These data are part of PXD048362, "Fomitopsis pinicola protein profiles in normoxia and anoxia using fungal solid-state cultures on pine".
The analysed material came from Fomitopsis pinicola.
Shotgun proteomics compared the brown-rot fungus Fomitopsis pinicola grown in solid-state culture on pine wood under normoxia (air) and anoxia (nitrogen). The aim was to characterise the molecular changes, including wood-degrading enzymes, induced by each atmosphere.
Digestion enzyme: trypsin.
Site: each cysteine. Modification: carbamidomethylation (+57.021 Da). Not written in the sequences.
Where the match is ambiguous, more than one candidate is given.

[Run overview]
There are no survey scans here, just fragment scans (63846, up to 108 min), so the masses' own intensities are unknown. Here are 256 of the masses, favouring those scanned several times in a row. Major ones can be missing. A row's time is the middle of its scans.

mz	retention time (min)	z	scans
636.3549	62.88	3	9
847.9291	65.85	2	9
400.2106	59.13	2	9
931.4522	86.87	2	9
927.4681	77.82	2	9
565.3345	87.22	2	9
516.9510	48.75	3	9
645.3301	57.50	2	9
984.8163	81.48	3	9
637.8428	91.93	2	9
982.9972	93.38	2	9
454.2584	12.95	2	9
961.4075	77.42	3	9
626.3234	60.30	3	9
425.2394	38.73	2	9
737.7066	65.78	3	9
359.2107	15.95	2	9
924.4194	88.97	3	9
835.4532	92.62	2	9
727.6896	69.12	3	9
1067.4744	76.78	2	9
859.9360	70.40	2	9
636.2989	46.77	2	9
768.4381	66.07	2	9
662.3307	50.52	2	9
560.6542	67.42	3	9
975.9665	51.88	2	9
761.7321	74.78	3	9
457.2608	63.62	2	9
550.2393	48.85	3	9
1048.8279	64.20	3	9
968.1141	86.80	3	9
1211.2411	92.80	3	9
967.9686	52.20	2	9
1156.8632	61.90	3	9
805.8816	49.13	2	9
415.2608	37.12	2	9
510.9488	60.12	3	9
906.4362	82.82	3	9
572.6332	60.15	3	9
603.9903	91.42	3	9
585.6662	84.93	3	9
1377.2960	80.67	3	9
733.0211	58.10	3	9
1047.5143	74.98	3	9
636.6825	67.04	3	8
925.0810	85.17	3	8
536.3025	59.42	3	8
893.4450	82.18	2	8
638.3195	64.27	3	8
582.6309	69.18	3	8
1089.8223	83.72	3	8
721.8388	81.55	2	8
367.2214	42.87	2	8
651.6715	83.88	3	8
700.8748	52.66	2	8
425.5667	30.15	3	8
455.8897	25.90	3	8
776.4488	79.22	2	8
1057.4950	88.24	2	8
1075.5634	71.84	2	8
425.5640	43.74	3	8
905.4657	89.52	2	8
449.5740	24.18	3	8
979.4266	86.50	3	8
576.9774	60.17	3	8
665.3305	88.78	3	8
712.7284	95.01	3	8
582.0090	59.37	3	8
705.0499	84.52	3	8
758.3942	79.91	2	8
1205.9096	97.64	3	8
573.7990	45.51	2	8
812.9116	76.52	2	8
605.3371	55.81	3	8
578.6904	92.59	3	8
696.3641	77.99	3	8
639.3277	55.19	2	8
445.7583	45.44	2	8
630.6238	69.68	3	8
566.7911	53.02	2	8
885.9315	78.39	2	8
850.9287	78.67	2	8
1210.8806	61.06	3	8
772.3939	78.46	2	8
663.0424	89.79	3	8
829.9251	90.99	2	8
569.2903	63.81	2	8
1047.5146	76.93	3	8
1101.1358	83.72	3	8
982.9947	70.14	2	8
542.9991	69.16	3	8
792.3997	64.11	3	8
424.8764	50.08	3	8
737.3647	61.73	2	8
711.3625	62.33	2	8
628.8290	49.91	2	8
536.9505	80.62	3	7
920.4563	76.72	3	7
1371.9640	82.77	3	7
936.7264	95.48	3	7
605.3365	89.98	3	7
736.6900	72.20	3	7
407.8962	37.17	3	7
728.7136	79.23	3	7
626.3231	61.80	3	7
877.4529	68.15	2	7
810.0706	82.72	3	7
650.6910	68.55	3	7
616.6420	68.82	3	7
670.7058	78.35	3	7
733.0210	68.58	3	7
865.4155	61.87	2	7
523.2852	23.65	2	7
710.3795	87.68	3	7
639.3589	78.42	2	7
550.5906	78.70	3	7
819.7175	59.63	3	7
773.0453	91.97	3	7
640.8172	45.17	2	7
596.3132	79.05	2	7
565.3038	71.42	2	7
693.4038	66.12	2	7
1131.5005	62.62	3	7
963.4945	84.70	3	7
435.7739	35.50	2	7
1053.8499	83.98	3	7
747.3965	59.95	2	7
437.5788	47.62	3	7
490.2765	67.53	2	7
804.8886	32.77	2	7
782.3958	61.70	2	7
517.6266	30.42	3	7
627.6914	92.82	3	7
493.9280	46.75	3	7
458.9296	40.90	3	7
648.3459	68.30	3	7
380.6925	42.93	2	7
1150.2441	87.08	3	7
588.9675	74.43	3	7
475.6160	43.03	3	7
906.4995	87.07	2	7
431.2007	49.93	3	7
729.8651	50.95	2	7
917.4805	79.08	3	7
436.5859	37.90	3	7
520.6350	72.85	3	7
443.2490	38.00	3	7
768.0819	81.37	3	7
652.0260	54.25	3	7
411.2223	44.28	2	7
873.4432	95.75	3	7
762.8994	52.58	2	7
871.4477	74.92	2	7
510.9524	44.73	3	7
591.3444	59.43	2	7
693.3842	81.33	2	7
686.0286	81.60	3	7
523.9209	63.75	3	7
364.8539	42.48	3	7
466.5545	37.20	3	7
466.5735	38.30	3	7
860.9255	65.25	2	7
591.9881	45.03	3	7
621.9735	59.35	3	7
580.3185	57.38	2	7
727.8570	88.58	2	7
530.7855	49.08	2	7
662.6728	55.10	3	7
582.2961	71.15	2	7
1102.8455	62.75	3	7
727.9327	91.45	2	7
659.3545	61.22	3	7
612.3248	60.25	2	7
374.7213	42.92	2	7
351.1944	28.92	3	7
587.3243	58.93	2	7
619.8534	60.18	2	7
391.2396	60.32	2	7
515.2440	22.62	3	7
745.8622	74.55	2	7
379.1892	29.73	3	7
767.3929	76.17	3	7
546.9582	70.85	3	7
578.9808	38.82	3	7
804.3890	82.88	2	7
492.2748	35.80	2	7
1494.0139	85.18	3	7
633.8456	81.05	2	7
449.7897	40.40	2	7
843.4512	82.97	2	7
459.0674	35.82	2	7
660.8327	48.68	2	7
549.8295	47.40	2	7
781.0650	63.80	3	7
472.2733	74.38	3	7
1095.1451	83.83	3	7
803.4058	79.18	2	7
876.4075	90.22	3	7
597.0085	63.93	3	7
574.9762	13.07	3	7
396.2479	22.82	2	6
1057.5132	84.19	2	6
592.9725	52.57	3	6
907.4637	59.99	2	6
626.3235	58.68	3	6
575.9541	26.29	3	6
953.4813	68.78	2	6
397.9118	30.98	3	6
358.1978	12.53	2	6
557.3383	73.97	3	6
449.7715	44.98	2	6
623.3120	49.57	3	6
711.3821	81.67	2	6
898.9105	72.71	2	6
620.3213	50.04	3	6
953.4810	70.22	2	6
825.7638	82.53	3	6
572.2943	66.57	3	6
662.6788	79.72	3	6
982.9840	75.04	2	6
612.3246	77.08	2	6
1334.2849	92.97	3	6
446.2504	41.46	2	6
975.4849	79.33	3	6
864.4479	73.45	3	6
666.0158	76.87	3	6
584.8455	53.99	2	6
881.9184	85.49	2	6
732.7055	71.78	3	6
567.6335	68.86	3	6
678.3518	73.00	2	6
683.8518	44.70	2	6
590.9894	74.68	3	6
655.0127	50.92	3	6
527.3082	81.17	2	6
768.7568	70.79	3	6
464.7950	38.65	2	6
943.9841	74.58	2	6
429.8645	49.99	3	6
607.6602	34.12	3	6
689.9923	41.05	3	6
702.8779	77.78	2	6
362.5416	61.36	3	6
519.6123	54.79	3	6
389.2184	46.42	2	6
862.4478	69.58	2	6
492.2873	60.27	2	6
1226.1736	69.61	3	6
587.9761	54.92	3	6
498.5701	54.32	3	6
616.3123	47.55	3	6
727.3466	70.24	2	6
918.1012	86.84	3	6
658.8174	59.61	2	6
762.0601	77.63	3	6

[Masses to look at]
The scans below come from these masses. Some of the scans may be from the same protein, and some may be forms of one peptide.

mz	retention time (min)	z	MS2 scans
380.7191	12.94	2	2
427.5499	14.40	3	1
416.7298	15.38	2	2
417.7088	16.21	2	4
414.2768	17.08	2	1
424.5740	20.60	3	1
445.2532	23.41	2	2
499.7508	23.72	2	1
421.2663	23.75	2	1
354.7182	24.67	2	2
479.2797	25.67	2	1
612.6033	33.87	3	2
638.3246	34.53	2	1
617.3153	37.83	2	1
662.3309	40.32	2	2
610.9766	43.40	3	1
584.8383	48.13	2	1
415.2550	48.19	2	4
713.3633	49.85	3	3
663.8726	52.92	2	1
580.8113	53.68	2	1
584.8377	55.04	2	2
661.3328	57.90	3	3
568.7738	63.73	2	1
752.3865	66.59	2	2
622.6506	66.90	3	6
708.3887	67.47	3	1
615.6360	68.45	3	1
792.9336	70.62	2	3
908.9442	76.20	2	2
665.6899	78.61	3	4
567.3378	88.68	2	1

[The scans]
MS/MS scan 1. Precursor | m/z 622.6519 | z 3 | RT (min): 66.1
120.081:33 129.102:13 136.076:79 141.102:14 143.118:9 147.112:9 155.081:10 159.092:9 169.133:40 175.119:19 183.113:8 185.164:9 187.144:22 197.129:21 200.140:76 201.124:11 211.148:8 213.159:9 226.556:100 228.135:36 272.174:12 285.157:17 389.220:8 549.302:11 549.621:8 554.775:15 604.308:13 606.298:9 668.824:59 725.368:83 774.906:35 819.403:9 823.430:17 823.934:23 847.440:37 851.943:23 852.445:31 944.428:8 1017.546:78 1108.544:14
Fragment ions: 175.119 is y1; 604.308 is y5; 1108.544 is y9; 554.775 is y9²⁺; 668.824 is y11²⁺; 725.368 is y12²⁺; 774.906 is y13²⁺; 823.430 is y14²⁺; 851.943 is y15²⁺; 120.081 is F immonium; 136.076 is Y immonium; 823.934 is y14²⁺+i; 852.445 is y15²⁺+i
Call: YGPVIEVFEVEGSRER (near certain, 99%)
Source protein: NAD-specific glutamate dehydrogenase (FOMPIDRAFT_1023833, S8E6H1, Fomitopsis schrenkii)

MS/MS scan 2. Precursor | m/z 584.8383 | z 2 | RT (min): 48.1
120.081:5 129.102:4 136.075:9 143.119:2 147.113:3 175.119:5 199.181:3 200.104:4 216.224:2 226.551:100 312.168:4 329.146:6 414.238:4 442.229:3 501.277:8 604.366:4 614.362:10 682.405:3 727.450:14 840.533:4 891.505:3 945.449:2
Fragment ions: 175.119 is y1; 501.277 is y5; 614.362 is y6; 727.450 is y7; 840.533 is y8; 200.104 is b3; 329.146 is b4; 442.229 is b5; 312.168 is y3-NH3; 414.238 is a5
Call: AGAEIIIATPGR (near certain, 99%)
Source protein: RNA helicase (FOMPIDRAFT_1039355, S8EM69, Fomitopsis schrenkii)

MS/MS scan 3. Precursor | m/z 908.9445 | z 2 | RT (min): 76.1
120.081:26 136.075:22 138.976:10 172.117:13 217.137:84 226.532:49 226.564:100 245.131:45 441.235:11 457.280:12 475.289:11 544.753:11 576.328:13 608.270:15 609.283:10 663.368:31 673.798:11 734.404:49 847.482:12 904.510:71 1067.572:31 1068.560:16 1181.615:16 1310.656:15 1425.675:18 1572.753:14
Fragment ions: 475.289 is y4; 576.328 is y5; 663.368 is y6; 734.404 is y7; 847.482 is y8; 904.510 is y9; 1067.572 is y10; 1181.615 is y11; 1310.656 is y12; 1425.675 is y13; 1572.753 is y14; 245.131 is b2; 457.280 is y4-H2O; 217.137 is a2; 120.081 is F immonium; 136.075 is Y immonium
Call: MLFDENYGLASTQSLK (near certain, 99%)
Source protein: NAD-specific glutamate dehydrogenase (FOMPIDRAFT_1023833, S8E6H1, Fomitopsis schrenkii)

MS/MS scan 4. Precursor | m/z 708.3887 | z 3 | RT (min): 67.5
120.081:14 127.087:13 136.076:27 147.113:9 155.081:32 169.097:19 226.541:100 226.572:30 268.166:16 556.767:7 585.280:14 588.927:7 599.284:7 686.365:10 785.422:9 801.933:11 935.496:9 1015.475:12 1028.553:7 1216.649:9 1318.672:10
Fragment ions: 147.113 is y1; 686.365 is y5; 785.422 is y6; 1028.553 is y9; 1216.649 is y11; 801.933 is y15²⁺; 935.496 is y18²⁺; 155.081 is b2; 127.087 is a2; 268.166 is internal-VPA; 136.076 is Y immonium
Call: GPVPAVLTATSTATAVYYGRK (very likely, 90%)
Source protein: Uncharacterized protein (FOMPIDRAFT_1022608, S8FNY3, Fomitopsis schrenkii)

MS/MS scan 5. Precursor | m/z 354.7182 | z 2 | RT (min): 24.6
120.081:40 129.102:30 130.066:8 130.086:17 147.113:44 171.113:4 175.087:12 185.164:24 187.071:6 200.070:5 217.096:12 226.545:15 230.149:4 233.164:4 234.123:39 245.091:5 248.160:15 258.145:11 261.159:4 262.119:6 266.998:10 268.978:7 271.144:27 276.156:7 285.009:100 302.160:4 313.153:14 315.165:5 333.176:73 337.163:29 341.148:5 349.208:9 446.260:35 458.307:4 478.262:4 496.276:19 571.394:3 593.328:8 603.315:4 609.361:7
Fragment ions: 496.276 is y5; 609.361 is y6; 478.262 is y5-H2O; 185.164 is a2
Call: VLSPPPV (likely, 65%)
Source protein: Cytoplasmic protein (FOMPIDRAFT_1044932, S8EN56, Fomitopsis schrenkii), if the peptide is right

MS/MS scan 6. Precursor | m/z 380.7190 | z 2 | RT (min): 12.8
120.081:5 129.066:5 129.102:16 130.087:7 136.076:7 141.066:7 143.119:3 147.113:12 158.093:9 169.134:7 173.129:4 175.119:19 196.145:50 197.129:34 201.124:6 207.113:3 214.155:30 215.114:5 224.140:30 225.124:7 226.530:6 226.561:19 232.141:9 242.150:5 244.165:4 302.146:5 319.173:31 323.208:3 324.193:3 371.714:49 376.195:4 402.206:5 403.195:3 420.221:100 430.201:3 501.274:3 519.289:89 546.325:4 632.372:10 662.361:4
Fragment ions: 175.119 is y1; 232.141 is y2; 319.173 is y3; 420.221 is y4; 519.289 is y5; 632.372 is y6; 242.150 is b2; 158.093 is y1-NH3; 215.114 is y2-NH3; 302.146 is y3-NH3; 402.206 is y4-H2O; 403.195 is y4-NH3; 501.274 is y5-H2O; 224.140 is b2-H2O; 225.124 is b2-NH3; 323.208 is b3-H2O; 324.193 is b3-NH3; 214.155 is a2; 371.714 is prec-H2O²⁺; 173.129 is internal-VT-CO; 201.124 is internal-VT
Call: QLVTSGR (near certain, 99%)
Source protein: mitochondrial processing peptidase (DAEQUDRAFT_767488, A0A165NLX2, Daedalea quercina)

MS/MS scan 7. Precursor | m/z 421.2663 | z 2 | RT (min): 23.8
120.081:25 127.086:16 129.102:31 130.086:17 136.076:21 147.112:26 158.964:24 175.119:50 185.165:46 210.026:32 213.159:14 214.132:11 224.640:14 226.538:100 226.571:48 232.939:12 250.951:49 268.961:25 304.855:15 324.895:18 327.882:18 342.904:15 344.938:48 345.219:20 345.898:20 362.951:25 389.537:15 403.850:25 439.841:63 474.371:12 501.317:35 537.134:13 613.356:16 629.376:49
Fragment ions: 175.119 is y1; 345.219 is y3; 501.317 is y5; 629.376 is y6; 213.159 is b2; 185.165 is a2
Call: VLQGVVAR (very likely, 90%)
Source protein: EthD domain-containing protein (FOMPIDRAFT_1120275, S8EE78, Fomitopsis schrenkii)

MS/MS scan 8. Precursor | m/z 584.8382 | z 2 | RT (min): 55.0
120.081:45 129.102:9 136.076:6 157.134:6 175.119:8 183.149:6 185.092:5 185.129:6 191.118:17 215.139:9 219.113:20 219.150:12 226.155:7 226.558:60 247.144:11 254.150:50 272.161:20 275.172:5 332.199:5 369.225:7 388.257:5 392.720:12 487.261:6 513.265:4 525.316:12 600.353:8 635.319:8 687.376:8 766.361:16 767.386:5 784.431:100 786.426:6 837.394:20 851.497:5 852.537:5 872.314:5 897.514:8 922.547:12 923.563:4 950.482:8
Fragment ions: 175.119 is y1; 487.261 is y5; 600.353 is y6; 687.376 is y7; 784.431 is y8; 392.720 is y8²⁺; 272.161 is b3; 897.514 is b10; 254.150 is b3-H2O; 513.265 is internal-PSLGAS
Call: GTILPSLGASPR (near certain, 99%)
Source protein: NAD-specific glutamate dehydrogenase (FOMPIDRAFT_1023833, S8E6H1, Fomitopsis schrenkii)
Apparently also in the isolation window: FAIAMSCIQK [z=2] - 219.113 is b2; 275.172 is y2; 332.199 is b3; 388.257 is y3; 635.319 is y5; 766.361 is y6; 837.394 is y7; 950.482 is y8

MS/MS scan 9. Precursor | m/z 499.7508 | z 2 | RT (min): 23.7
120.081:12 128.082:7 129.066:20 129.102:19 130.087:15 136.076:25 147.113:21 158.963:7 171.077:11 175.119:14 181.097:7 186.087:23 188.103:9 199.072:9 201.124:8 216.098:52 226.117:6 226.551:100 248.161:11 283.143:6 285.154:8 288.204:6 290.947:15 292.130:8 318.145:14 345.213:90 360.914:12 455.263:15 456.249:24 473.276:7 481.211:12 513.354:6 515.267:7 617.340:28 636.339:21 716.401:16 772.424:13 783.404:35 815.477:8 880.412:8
Fragment ions: 147.113 is y1; 248.161 is y2; 345.213 is y3; 473.276 is y4; 636.339 is y5; 783.404 is y6; 216.098 is b2; 129.102 is y1-H2O; 130.087 is y1-NH3; 455.263 is y4-H2O; 456.249 is y4-NH3; 199.072 is b2-NH3; 188.103 is a2; 226.117 is internal-QP; 292.130 is internal-YQ; 120.081 is F immonium; 136.076 is Y immonium
Call: TNFYQPTK (near certain, 99%)
Source protein: NAD-specific glutamate dehydrogenase (FOMPIDRAFT_1023833, S8E6H1, Fomitopsis schrenkii)

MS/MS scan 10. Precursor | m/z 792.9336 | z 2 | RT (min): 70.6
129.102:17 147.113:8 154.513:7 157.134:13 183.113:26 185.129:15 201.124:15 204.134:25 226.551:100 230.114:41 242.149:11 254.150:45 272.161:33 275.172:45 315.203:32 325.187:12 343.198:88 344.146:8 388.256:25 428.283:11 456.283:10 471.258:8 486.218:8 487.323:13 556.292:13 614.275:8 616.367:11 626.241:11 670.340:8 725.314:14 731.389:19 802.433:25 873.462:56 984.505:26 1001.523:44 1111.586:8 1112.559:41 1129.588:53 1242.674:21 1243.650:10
Fragment ions: 147.113 is y1; 1242.674 is y13; 185.129 is b2; 242.149 is b3; 343.198 is b4; 129.102 is y1-H2O; 325.187 is b4-H2O; 157.134 is a2; 315.203 is a4
Call: LAGTAALAGTDASQLPK (long shot, 30%)
Source protein: Allantoin permease (FOMPIDRAFT_1116652, S8FYE4, Fomitopsis schrenkii), if the peptide is right

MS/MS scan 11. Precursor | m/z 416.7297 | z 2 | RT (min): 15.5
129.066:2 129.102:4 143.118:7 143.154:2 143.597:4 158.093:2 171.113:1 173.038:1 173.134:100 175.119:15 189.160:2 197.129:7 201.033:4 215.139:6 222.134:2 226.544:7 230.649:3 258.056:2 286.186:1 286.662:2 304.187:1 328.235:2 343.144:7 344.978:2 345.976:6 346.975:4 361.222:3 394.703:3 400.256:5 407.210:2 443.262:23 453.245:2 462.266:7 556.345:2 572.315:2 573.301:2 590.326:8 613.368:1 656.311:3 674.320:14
Fragment ions: 175.119 is y1; 361.222 is y3; 462.266 is y4; 590.326 is y5; 158.093 is y1-NH3; 572.315 is y5-H2O; 573.301 is y5-NH3; 286.662 is y5-H2O²⁺; 215.139 is a2
Call: EIQTSVR (very likely, 85%)
Source protein: Histone H2B (DAEQUDRAFT_709098, A0A165R172, Daedalea quercina)

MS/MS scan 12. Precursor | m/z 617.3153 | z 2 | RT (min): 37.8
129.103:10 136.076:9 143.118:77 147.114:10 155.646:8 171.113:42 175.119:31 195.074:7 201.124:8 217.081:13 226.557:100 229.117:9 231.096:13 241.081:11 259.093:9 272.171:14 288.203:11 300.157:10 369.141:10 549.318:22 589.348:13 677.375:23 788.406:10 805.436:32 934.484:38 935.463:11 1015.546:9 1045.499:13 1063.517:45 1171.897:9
Fragment ions: 175.119 is y1; 288.203 is y2; 549.318 is y4; 677.375 is y5; 805.436 is y6; 934.484 is y7; 1063.517 is y8; 171.113 is b2; 300.157 is b3; 788.406 is y6-NH3; 1045.499 is y8-H2O; 143.118 is a2; 201.124 is internal-VE-CO; 229.117 is internal-VE; 231.096 is internal-EE-CO; 241.081 is internal-EE-H2O; 259.093 is internal-EE
Call: AVEEQQFNLR (near certain, 99%)
Source protein: RNA helicase (FOMPIDRAFT_1039355, S8EM69, Fomitopsis schrenkii)

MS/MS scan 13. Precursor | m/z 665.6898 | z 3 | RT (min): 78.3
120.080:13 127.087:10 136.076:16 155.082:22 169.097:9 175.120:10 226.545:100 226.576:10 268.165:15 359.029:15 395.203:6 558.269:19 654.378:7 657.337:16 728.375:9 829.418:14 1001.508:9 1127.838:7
Against scan 4, the neutral mass is about 128.10 Da lighter. The peaks in common include that scan's b2. Moved by the same mass: scan 4's y5 to 558.269 (y4 here), y6 to 657.337 (y5 here).
Fragment ions: 175.120 is y1; 395.203 is y3; 558.269 is y4; 657.337 is y5; 728.375 is y6; 829.418 is y7; 1001.508 is y9; 155.082 is b2; 127.087 is a2; 169.097 is internal-PA; 268.165 is internal-VPA; 136.076 is Y immonium
Call: GPVPAVLTATSTATAVYYGR (very likely, 90%)
Source protein: Uncharacterized protein (FOMPIDRAFT_1022608, S8FNY3, Fomitopsis schrenkii)

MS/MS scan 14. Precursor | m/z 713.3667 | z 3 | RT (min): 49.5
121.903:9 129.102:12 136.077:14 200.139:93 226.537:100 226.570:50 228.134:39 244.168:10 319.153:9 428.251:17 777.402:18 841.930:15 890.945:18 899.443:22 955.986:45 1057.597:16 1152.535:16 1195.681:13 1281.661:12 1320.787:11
Fragment ions: 1057.597 is y9; 777.402 is y14²⁺; 841.930 is y15²⁺; 899.443 is y16²⁺; 955.986 is y17²⁺; 228.134 is b2; 1152.535 is b11; 200.139 is a2
Call: NILDESNASHAEVLNDIKR (very likely, 90%)
Source protein: NAD-specific glutamate dehydrogenase (FOMPIDRAFT_1023833, S8E6H1, Fomitopsis schrenkii)

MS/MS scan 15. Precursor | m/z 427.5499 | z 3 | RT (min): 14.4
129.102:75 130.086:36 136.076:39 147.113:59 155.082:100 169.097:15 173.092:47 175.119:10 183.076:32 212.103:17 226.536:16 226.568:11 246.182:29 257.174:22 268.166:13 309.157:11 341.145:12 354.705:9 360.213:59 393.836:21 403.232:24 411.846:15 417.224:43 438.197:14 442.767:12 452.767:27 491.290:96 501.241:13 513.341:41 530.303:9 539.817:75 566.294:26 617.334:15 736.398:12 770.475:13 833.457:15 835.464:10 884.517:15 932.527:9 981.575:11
Fragment ions: 175.119 is y1; 417.224 is y3; 530.303 is y4; 617.334 is y5; 501.241 is b4; 136.076 is Y immonium
Call: NRETYSINQR (very likely, 90%)
Source protein: NAD-specific glutamate dehydrogenase (FOMPIDRAFT_1023833, S8E6H1, Fomitopsis schrenkii)
Apparently also in the isolation window: EAPPNEKPAVVK [z=3] - 147.113 is y1; 246.182 is y2; 513.341 is y5; 770.475 is y7; 884.517 is y8; 981.575 is y9

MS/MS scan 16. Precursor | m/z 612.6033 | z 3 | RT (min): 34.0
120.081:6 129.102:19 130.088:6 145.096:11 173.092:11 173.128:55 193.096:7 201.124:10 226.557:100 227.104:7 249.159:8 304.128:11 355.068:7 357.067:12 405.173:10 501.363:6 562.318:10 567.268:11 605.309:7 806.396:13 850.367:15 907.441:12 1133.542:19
Fragment ions: no assignments
Call: unassigned

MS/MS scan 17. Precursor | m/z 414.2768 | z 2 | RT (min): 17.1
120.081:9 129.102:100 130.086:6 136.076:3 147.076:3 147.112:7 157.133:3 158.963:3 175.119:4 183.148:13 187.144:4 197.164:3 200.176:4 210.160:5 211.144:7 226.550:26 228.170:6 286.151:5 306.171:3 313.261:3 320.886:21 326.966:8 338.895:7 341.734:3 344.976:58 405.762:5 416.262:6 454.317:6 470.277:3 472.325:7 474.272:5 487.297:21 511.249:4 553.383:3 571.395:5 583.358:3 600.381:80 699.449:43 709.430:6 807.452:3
Fragment ions: 147.076 is y1; 416.262 is y3; 487.297 is y4; 600.381 is y5; 699.449 is y6; 228.170 is b2; 286.151 is y2-NH3; 583.358 is y5-NH3; 210.160 is b2-H2O; 211.144 is b2-NH3; 200.176 is a2; 313.261 is a3; 405.762 is prec-NH3²⁺
Call: KVLALRQ (near certain, 99%)
Source protein: Uncharacterized protein (FOMPIDRAFT_1022608, S8FNY3, Fomitopsis schrenkii)

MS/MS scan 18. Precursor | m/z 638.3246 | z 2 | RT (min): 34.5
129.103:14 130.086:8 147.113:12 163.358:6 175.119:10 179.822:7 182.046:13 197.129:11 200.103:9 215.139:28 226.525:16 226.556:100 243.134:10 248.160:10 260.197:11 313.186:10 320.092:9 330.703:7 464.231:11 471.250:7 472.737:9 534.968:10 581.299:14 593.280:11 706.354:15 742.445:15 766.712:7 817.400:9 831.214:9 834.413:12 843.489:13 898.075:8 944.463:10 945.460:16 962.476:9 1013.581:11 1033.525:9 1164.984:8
Fragment ions: 147.113 is y1; 248.160 is y2; 464.231 is y4; 593.280 is y5; 706.354 is y6; 834.413 is y7; 962.476 is y8; 1033.525 is y9; 243.134 is b2; 129.103 is y1-H2O; 130.086 is y1-NH3; 817.400 is y7-NH3; 944.463 is y8-H2O; 945.460 is y8-NH3; 472.737 is y8-H2O²⁺; 215.139 is a2; 313.186 is internal-LAQ
Call: ELAQQIESETK (near certain, 99%)
Source protein: RNA helicase (FOMPIDRAFT_1039355, S8EM69, Fomitopsis schrenkii)

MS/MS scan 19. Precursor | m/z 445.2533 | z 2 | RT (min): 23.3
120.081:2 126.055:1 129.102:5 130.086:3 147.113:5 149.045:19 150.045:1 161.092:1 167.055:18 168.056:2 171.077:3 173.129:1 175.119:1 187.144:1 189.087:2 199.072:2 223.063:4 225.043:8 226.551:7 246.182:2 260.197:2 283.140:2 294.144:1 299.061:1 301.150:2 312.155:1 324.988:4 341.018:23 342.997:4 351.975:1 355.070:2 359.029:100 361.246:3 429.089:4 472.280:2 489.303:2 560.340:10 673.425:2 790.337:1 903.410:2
Fragment ions: 147.113 is y1; 260.197 is y2; 361.246 is y3; 489.303 is y4; 560.340 is y5; 673.425 is y6; 129.102 is y1-H2O; 130.086 is y1-NH3; 472.280 is y4-NH3; 199.072 is b2-H2O; 312.155 is b3-H2O; 189.087 is a2
Call: ESIAQTIK (very likely, 90%)
Source protein: NAD-specific glutamate dehydrogenase (FOMPIDRAFT_1023833, S8E6H1, Fomitopsis schrenkii)

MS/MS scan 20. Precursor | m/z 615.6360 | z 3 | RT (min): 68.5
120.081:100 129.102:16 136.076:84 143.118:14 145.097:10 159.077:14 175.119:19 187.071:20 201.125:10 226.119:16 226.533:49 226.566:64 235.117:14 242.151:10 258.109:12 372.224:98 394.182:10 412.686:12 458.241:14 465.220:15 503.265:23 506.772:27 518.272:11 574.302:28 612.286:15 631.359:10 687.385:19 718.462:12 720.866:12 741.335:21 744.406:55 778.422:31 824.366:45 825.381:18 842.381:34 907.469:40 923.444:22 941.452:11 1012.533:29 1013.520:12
Fragment ions: 175.119 is y1; 518.272 is y5; 631.359 is y6; 778.422 is y7; 458.241 is y8²⁺; 1012.533 is y9; 506.772 is y9²⁺; 720.866 is y13²⁺; 187.071 is b2; 258.109 is b3; 159.077 is a2; 120.081 is F immonium
Call: EGAFDLAEPHFLASGQR (near certain, 99%)
Source protein: Cytoplasmic protein (FOMPIDRAFT_1044932, S8EN56, Fomitopsis schrenkii)

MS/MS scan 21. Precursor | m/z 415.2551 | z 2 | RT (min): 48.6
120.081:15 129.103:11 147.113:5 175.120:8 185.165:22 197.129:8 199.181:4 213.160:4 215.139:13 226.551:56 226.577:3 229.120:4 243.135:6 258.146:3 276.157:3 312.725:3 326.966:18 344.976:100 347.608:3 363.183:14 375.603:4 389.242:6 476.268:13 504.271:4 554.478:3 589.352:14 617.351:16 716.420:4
Fragment ions: 147.113 is y1; 276.157 is y2; 389.242 is y3; 504.271 is y4; 617.351 is y5; 716.420 is y6; 213.160 is b2; 129.103 is y1-H2O; 258.146 is y2-H2O; 185.165 is a2
Call: LVIDLEK (near certain, 99%)
Source protein: NAD-specific glutamate dehydrogenase (FOMPIDRAFT_1023833, S8E6H1, Fomitopsis schrenkii)

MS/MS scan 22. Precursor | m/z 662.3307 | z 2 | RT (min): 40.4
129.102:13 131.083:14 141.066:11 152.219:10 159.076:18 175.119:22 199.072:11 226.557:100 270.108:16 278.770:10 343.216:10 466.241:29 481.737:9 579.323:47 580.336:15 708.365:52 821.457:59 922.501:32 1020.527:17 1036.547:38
Fragment ions: 175.119 is y1; 466.241 is y3; 579.323 is y4; 708.365 is y5; 821.457 is y6; 922.501 is y7; 1036.547 is y8; 159.076 is b2; 141.066 is b2-H2O; 270.108 is b3-H2O; 131.083 is a2
Call: ASENTLELYQR (near certain, 99%)
Source protein: NAD-specific glutamate dehydrogenase (FOMPIDRAFT_1023833, S8E6H1, Fomitopsis schrenkii)

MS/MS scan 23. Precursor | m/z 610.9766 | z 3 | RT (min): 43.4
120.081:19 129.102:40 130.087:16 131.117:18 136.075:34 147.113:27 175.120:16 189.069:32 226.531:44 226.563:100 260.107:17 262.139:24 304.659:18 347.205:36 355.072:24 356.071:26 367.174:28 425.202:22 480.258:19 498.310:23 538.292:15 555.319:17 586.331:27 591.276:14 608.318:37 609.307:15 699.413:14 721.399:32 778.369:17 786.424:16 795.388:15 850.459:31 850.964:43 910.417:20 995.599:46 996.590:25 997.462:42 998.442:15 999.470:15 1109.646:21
Fragment ions: 147.113 is y1; 262.139 is y2; 425.202 is y3; 538.292 is y4; 795.388 is y6; 910.417 is y7; 997.462 is y8; 480.258 is b4; 608.318 is b5; 304.659 is b5²⁺; 721.399 is b6; 129.102 is y1-H2O; 130.087 is y1-NH3; 778.369 is y6-NH3; 367.174 is internal-QTH; 136.075 is Y immonium
Call: LQTHQILSDQELYDK (near certain, 99%)
Source protein: NAD-specific glutamate dehydrogenase (FOMPIDRAFT_1023833, S8E6H1, Fomitopsis schrenkii)

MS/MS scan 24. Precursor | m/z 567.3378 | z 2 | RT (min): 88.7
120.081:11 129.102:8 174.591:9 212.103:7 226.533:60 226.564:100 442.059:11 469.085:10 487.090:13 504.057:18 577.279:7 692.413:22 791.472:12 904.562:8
Fragment ions: 692.413 is y6; 791.472 is y7; 904.562 is y8; 212.103 is b2-H2O; 120.081 is F immonium
Call: QTIVSLFLGR (very likely, 90%)
Source protein: Conserved oligomeric Golgi complex subunit 6 (FOMPIDRAFT_1129594, S8F574, Fomitopsis schrenkii)

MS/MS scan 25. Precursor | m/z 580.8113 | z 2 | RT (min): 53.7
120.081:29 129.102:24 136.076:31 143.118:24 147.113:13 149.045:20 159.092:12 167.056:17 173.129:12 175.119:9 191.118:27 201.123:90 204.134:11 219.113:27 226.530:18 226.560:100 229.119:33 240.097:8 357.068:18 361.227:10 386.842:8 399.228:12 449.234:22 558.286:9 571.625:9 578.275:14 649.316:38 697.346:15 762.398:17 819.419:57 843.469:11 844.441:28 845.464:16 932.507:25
Fragment ions: 147.113 is y1; 204.134 is y2; 449.234 is y5; 578.275 is y6; 649.316 is y7; 762.398 is y8; 819.419 is y9; 932.507 is y10; 229.119 is b2; 399.228 is b4; 129.102 is y1-H2O; 201.123 is a2
Call: DIIGIAETGSGK (near certain, 99%)
Source protein: RNA helicase (FOMPIDRAFT_1039355, S8EM69, Fomitopsis schrenkii)

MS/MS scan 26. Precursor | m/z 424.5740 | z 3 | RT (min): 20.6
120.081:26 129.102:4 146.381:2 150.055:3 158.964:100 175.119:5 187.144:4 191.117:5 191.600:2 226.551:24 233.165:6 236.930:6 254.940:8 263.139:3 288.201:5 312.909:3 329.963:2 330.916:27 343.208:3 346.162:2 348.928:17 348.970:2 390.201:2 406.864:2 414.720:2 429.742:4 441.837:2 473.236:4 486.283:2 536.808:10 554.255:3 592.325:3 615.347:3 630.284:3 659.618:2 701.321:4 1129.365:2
Fragment ions: 175.119 is y1; 288.201 is y2; 615.347 is y5; 429.742 is y7²⁺; 486.283 is y8²⁺; 536.808 is y9²⁺; 592.325 is y10-NH3²⁺
Call: AQTLSRPTELR (very likely, 90%)
Source protein: UDENN domain-containing protein (FOMPIDRAFT_1156204, S8FW86, Fomitopsis schrenkii)

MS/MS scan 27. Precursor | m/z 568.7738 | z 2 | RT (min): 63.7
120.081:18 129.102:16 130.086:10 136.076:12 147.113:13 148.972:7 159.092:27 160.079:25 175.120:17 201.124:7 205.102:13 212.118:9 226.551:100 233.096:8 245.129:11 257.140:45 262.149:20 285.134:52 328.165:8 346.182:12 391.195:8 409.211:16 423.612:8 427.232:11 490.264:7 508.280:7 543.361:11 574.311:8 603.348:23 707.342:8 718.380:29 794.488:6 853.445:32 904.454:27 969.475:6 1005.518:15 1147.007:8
Fragment ions: 175.120 is y1; 262.149 is y2; 391.195 is y3; 490.264 is y4; 603.348 is y5; 718.380 is y6; 904.454 is y7; 233.096 is b2; 245.129 is y2-NH3; 205.102 is a2; 159.092 is W immonium
Call: MTWDLVESR (near certain, 99%)
Source protein: galacturonan 1,4-alpha-galacturonidase (FOMPIDRAFT_53762, S8DYZ6, Fomitopsis schrenkii)

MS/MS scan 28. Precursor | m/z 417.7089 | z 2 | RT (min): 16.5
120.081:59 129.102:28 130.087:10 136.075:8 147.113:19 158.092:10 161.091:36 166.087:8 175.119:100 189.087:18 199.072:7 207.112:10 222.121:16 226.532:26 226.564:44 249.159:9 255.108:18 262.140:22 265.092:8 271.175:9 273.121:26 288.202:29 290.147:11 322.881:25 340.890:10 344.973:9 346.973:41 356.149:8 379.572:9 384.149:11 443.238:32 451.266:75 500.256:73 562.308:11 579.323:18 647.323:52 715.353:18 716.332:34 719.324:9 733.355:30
Fragment ions: no assignments
Call: no reliable match

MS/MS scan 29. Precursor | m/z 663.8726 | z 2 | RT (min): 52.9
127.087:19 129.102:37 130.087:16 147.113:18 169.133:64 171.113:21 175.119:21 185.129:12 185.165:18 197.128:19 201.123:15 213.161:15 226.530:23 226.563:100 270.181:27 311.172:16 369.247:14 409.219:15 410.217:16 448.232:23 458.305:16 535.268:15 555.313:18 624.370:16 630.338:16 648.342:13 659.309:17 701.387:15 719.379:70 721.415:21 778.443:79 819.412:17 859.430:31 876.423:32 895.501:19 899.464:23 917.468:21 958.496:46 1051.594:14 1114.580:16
Fragment ions: 175.119 is y1; 659.309 is y6; 859.430 is y8; 958.496 is y9; 1114.580 is y11; 213.161 is b2; 270.181 is b3; 369.247 is b4; 185.165 is a2
Call: VLGVVSISDQPGR (near certain, 99%)
Source protein: Aminoglycoside phosphotransferase domain-containing protein (FOMPIDRAFT_1019415, S8F0Y1, Fomitopsis schrenkii)

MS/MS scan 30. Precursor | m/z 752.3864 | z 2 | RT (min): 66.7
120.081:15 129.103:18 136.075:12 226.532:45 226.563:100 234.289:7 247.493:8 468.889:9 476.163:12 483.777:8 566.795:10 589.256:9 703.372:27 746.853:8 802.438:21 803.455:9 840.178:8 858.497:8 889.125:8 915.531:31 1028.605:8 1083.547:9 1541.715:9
Fragment ions: 703.372 is y7; 802.438 is y8; 915.531 is y9; 1028.605 is y10; 476.163 is b5; 589.256 is b6
Call: TGDSDILVATDLAGR (very likely, 90%)
Source protein: RNA helicase (FOMPIDRAFT_1039355, S8EM69, Fomitopsis schrenkii)

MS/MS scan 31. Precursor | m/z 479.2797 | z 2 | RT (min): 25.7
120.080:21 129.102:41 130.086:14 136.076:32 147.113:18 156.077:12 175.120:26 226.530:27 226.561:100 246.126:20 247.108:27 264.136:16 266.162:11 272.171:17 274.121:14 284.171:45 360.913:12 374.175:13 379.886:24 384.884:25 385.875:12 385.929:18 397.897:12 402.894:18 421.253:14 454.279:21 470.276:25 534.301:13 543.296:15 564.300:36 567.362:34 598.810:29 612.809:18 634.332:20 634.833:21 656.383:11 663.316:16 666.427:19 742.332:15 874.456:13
Fragment ions: 147.113 is y1; 284.171 is y2; 454.279 is y4; 567.362 is y5; 666.427 is y6; 129.102 is y1-H2O; 130.086 is y1-NH3; 266.162 is y2-H2O; 274.121 is b2-H2O; 374.175 is b3-NH3; 543.296 is b5-H2O; 656.383 is b6-H2O; 264.136 is a2; 470.276 is prec-H2O²⁺; 421.253 is internal-LGIH; 136.076 is Y immonium
Call: QYVLGIHK (near certain, 99%)
Source protein: NAD-specific glutamate dehydrogenase (FOMPIDRAFT_1023833, S8E6H1, Fomitopsis schrenkii)

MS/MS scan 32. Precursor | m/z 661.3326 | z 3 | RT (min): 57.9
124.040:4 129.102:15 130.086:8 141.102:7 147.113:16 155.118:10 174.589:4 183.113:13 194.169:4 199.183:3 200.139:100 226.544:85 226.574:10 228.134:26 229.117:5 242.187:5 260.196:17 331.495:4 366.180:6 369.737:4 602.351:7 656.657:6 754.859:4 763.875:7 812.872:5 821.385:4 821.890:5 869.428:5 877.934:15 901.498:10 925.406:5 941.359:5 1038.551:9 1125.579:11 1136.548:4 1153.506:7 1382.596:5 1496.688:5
Relative to scan 14, this peptide measures about 156.10 Da lighter. Shared peaks include scan 14's b2. Shifted by that mass, divided by the ion's charge: that scan's y9 to 901.498 (y8 here), y15²⁺ to 763.875 (y14²⁺ here), y16²⁺ to 821.385 (y15²⁺ here), y17²⁺ to 877.934 (y16²⁺ here).
Fragment ions: 147.113 is y1; 260.196 is y2; 602.351 is y5; 901.498 is y8; 1038.551 is y9; 1125.579 is y10; 763.875 is y14²⁺; 821.385 is y15²⁺; 877.934 is y16²⁺; 228.134 is b2; 129.102 is y1-H2O; 130.086 is y1-NH3; 242.187 is y2-H2O; 812.872 is y15-NH3²⁺; 869.428 is y16-NH3²⁺; 200.139 is a2; 229.117 is internal-LD; 821.890 is y15²⁺+i
Call: NILDESNASHAEVLNDIK (near certain, 99%)
Source protein: NAD-specific glutamate dehydrogenase (FOMPIDRAFT_1023833, S8E6H1, Fomitopsis schrenkii)

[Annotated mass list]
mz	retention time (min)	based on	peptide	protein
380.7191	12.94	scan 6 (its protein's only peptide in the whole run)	QLVTSGR	mitochondrial processing peptidase (A0A165NLX2) (rests on one peptide)
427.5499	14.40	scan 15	NRETYSINQR	NAD-specific glutamate dehydrogenase (S8E6H1)
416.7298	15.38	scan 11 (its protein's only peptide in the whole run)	EIQTSVR	Histone H2B (A0A165R172) (rests on one peptide)
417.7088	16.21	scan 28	not assigned	-
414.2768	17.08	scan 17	KVLALRQ	Uncharacterized protein (S8FNY3)
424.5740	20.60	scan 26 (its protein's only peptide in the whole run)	AQTLSRPTELR	UDENN domain-containing protein (S8FW86) (rests on one peptide)
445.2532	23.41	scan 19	ESIAQTIK	NAD-specific glutamate dehydrogenase (S8E6H1)
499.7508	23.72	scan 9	TNFYQPTK	NAD-specific glutamate dehydrogenase (S8E6H1)
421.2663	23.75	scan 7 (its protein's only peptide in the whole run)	VLQGVVAR	EthD domain-containing protein (S8EE78) (rests on one peptide)
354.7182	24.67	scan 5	VLSPPPV (uncertain)	Cytoplasmic protein (S8EN56), if the peptide is right
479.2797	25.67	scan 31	QYVLGIHK	NAD-specific glutamate dehydrogenase (S8E6H1)
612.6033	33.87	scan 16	not assigned	-
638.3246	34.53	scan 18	ELAQQIESETK	RNA helicase (S8EM69)
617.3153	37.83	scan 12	AVEEQQFNLR	RNA helicase (S8EM69)
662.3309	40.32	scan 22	ASENTLELYQR	NAD-specific glutamate dehydrogenase (S8E6H1)
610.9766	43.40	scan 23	LQTHQILSDQELYDK	NAD-specific glutamate dehydrogenase (S8E6H1)
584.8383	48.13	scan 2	AGAEIIIATPGR	RNA helicase (S8EM69)
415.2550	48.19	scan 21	LVIDLEK	NAD-specific glutamate dehydrogenase (S8E6H1)
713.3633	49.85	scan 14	NILDESNASHAEVLNDIKR	NAD-specific glutamate dehydrogenase (S8E6H1)
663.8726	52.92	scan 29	VLGVVSISDQPGR	Aminoglycoside phosphotransferase domain-containing protein (S8F0Y1)
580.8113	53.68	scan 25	DIIGIAETGSGK	RNA helicase (S8EM69)
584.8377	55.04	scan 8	GTILPSLGASPR	NAD-specific glutamate dehydrogenase (S8E6H1)
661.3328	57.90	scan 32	NILDESNASHAEVLNDIK	NAD-specific glutamate dehydrogenase (S8E6H1)
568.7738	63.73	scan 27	MTWDLVESR	galacturonan 1,4-alpha-galacturonidase (S8DYZ6)
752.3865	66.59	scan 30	TGDSDILVATDLAGR	RNA helicase (S8EM69)
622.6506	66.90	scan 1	YGPVIEVFEVEGSRER	NAD-specific glutamate dehydrogenase (S8E6H1)
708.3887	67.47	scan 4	GPVPAVLTATSTATAVYYGRK	Uncharacterized protein (S8FNY3)
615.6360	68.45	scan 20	EGAFDLAEPHFLASGQR	Cytoplasmic protein (S8EN56)
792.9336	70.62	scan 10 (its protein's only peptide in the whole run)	LAGTAALAGTDASQLPK (only a guess)	Allantoin permease (S8FYE4), if the peptide is right (rests on one peptide)
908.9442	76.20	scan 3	MLFDENYGLASTQSLK	NAD-specific glutamate dehydrogenase (S8E6H1)
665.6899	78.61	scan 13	GPVPAVLTATSTATAVYYGR	Uncharacterized protein (S8FNY3)
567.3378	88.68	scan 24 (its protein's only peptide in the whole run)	QTIVSLFLGR	Conserved oligomeric Golgi complex subunit 6 (S8F574) (rests on one peptide)

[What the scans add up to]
- Scans 1, 3, 8, 9, 14, 15, 19, 21, 22, 23, 31 and 32: 12 peptides of NAD-specific glutamate dehydrogenase (FOMPIDRAFT_1023833, S8E6H1, Fomitopsis schrenkii). These scans cover residues 107-113, 210-220, 229-244, 367-385, 395-402, 437-451, 478-485, 539-564, 575-586 and 679-686 of its 1025 residues.
- Scans 2, 12, 18, 25 and 30: 5 peptides of RNA helicase (FOMPIDRAFT_1039355, S8EM69, Fomitopsis schrenkii). These scans cover residues 211-222, 259-269, 287-308 and 492-506 of its 599 residues.
- Scans 4, 13 and 17: 3 peptides of Uncharacterized protein (FOMPIDRAFT_1022608, S8FNY3, Fomitopsis schrenkii). These scans cover residues 76-102 of its 102 residues.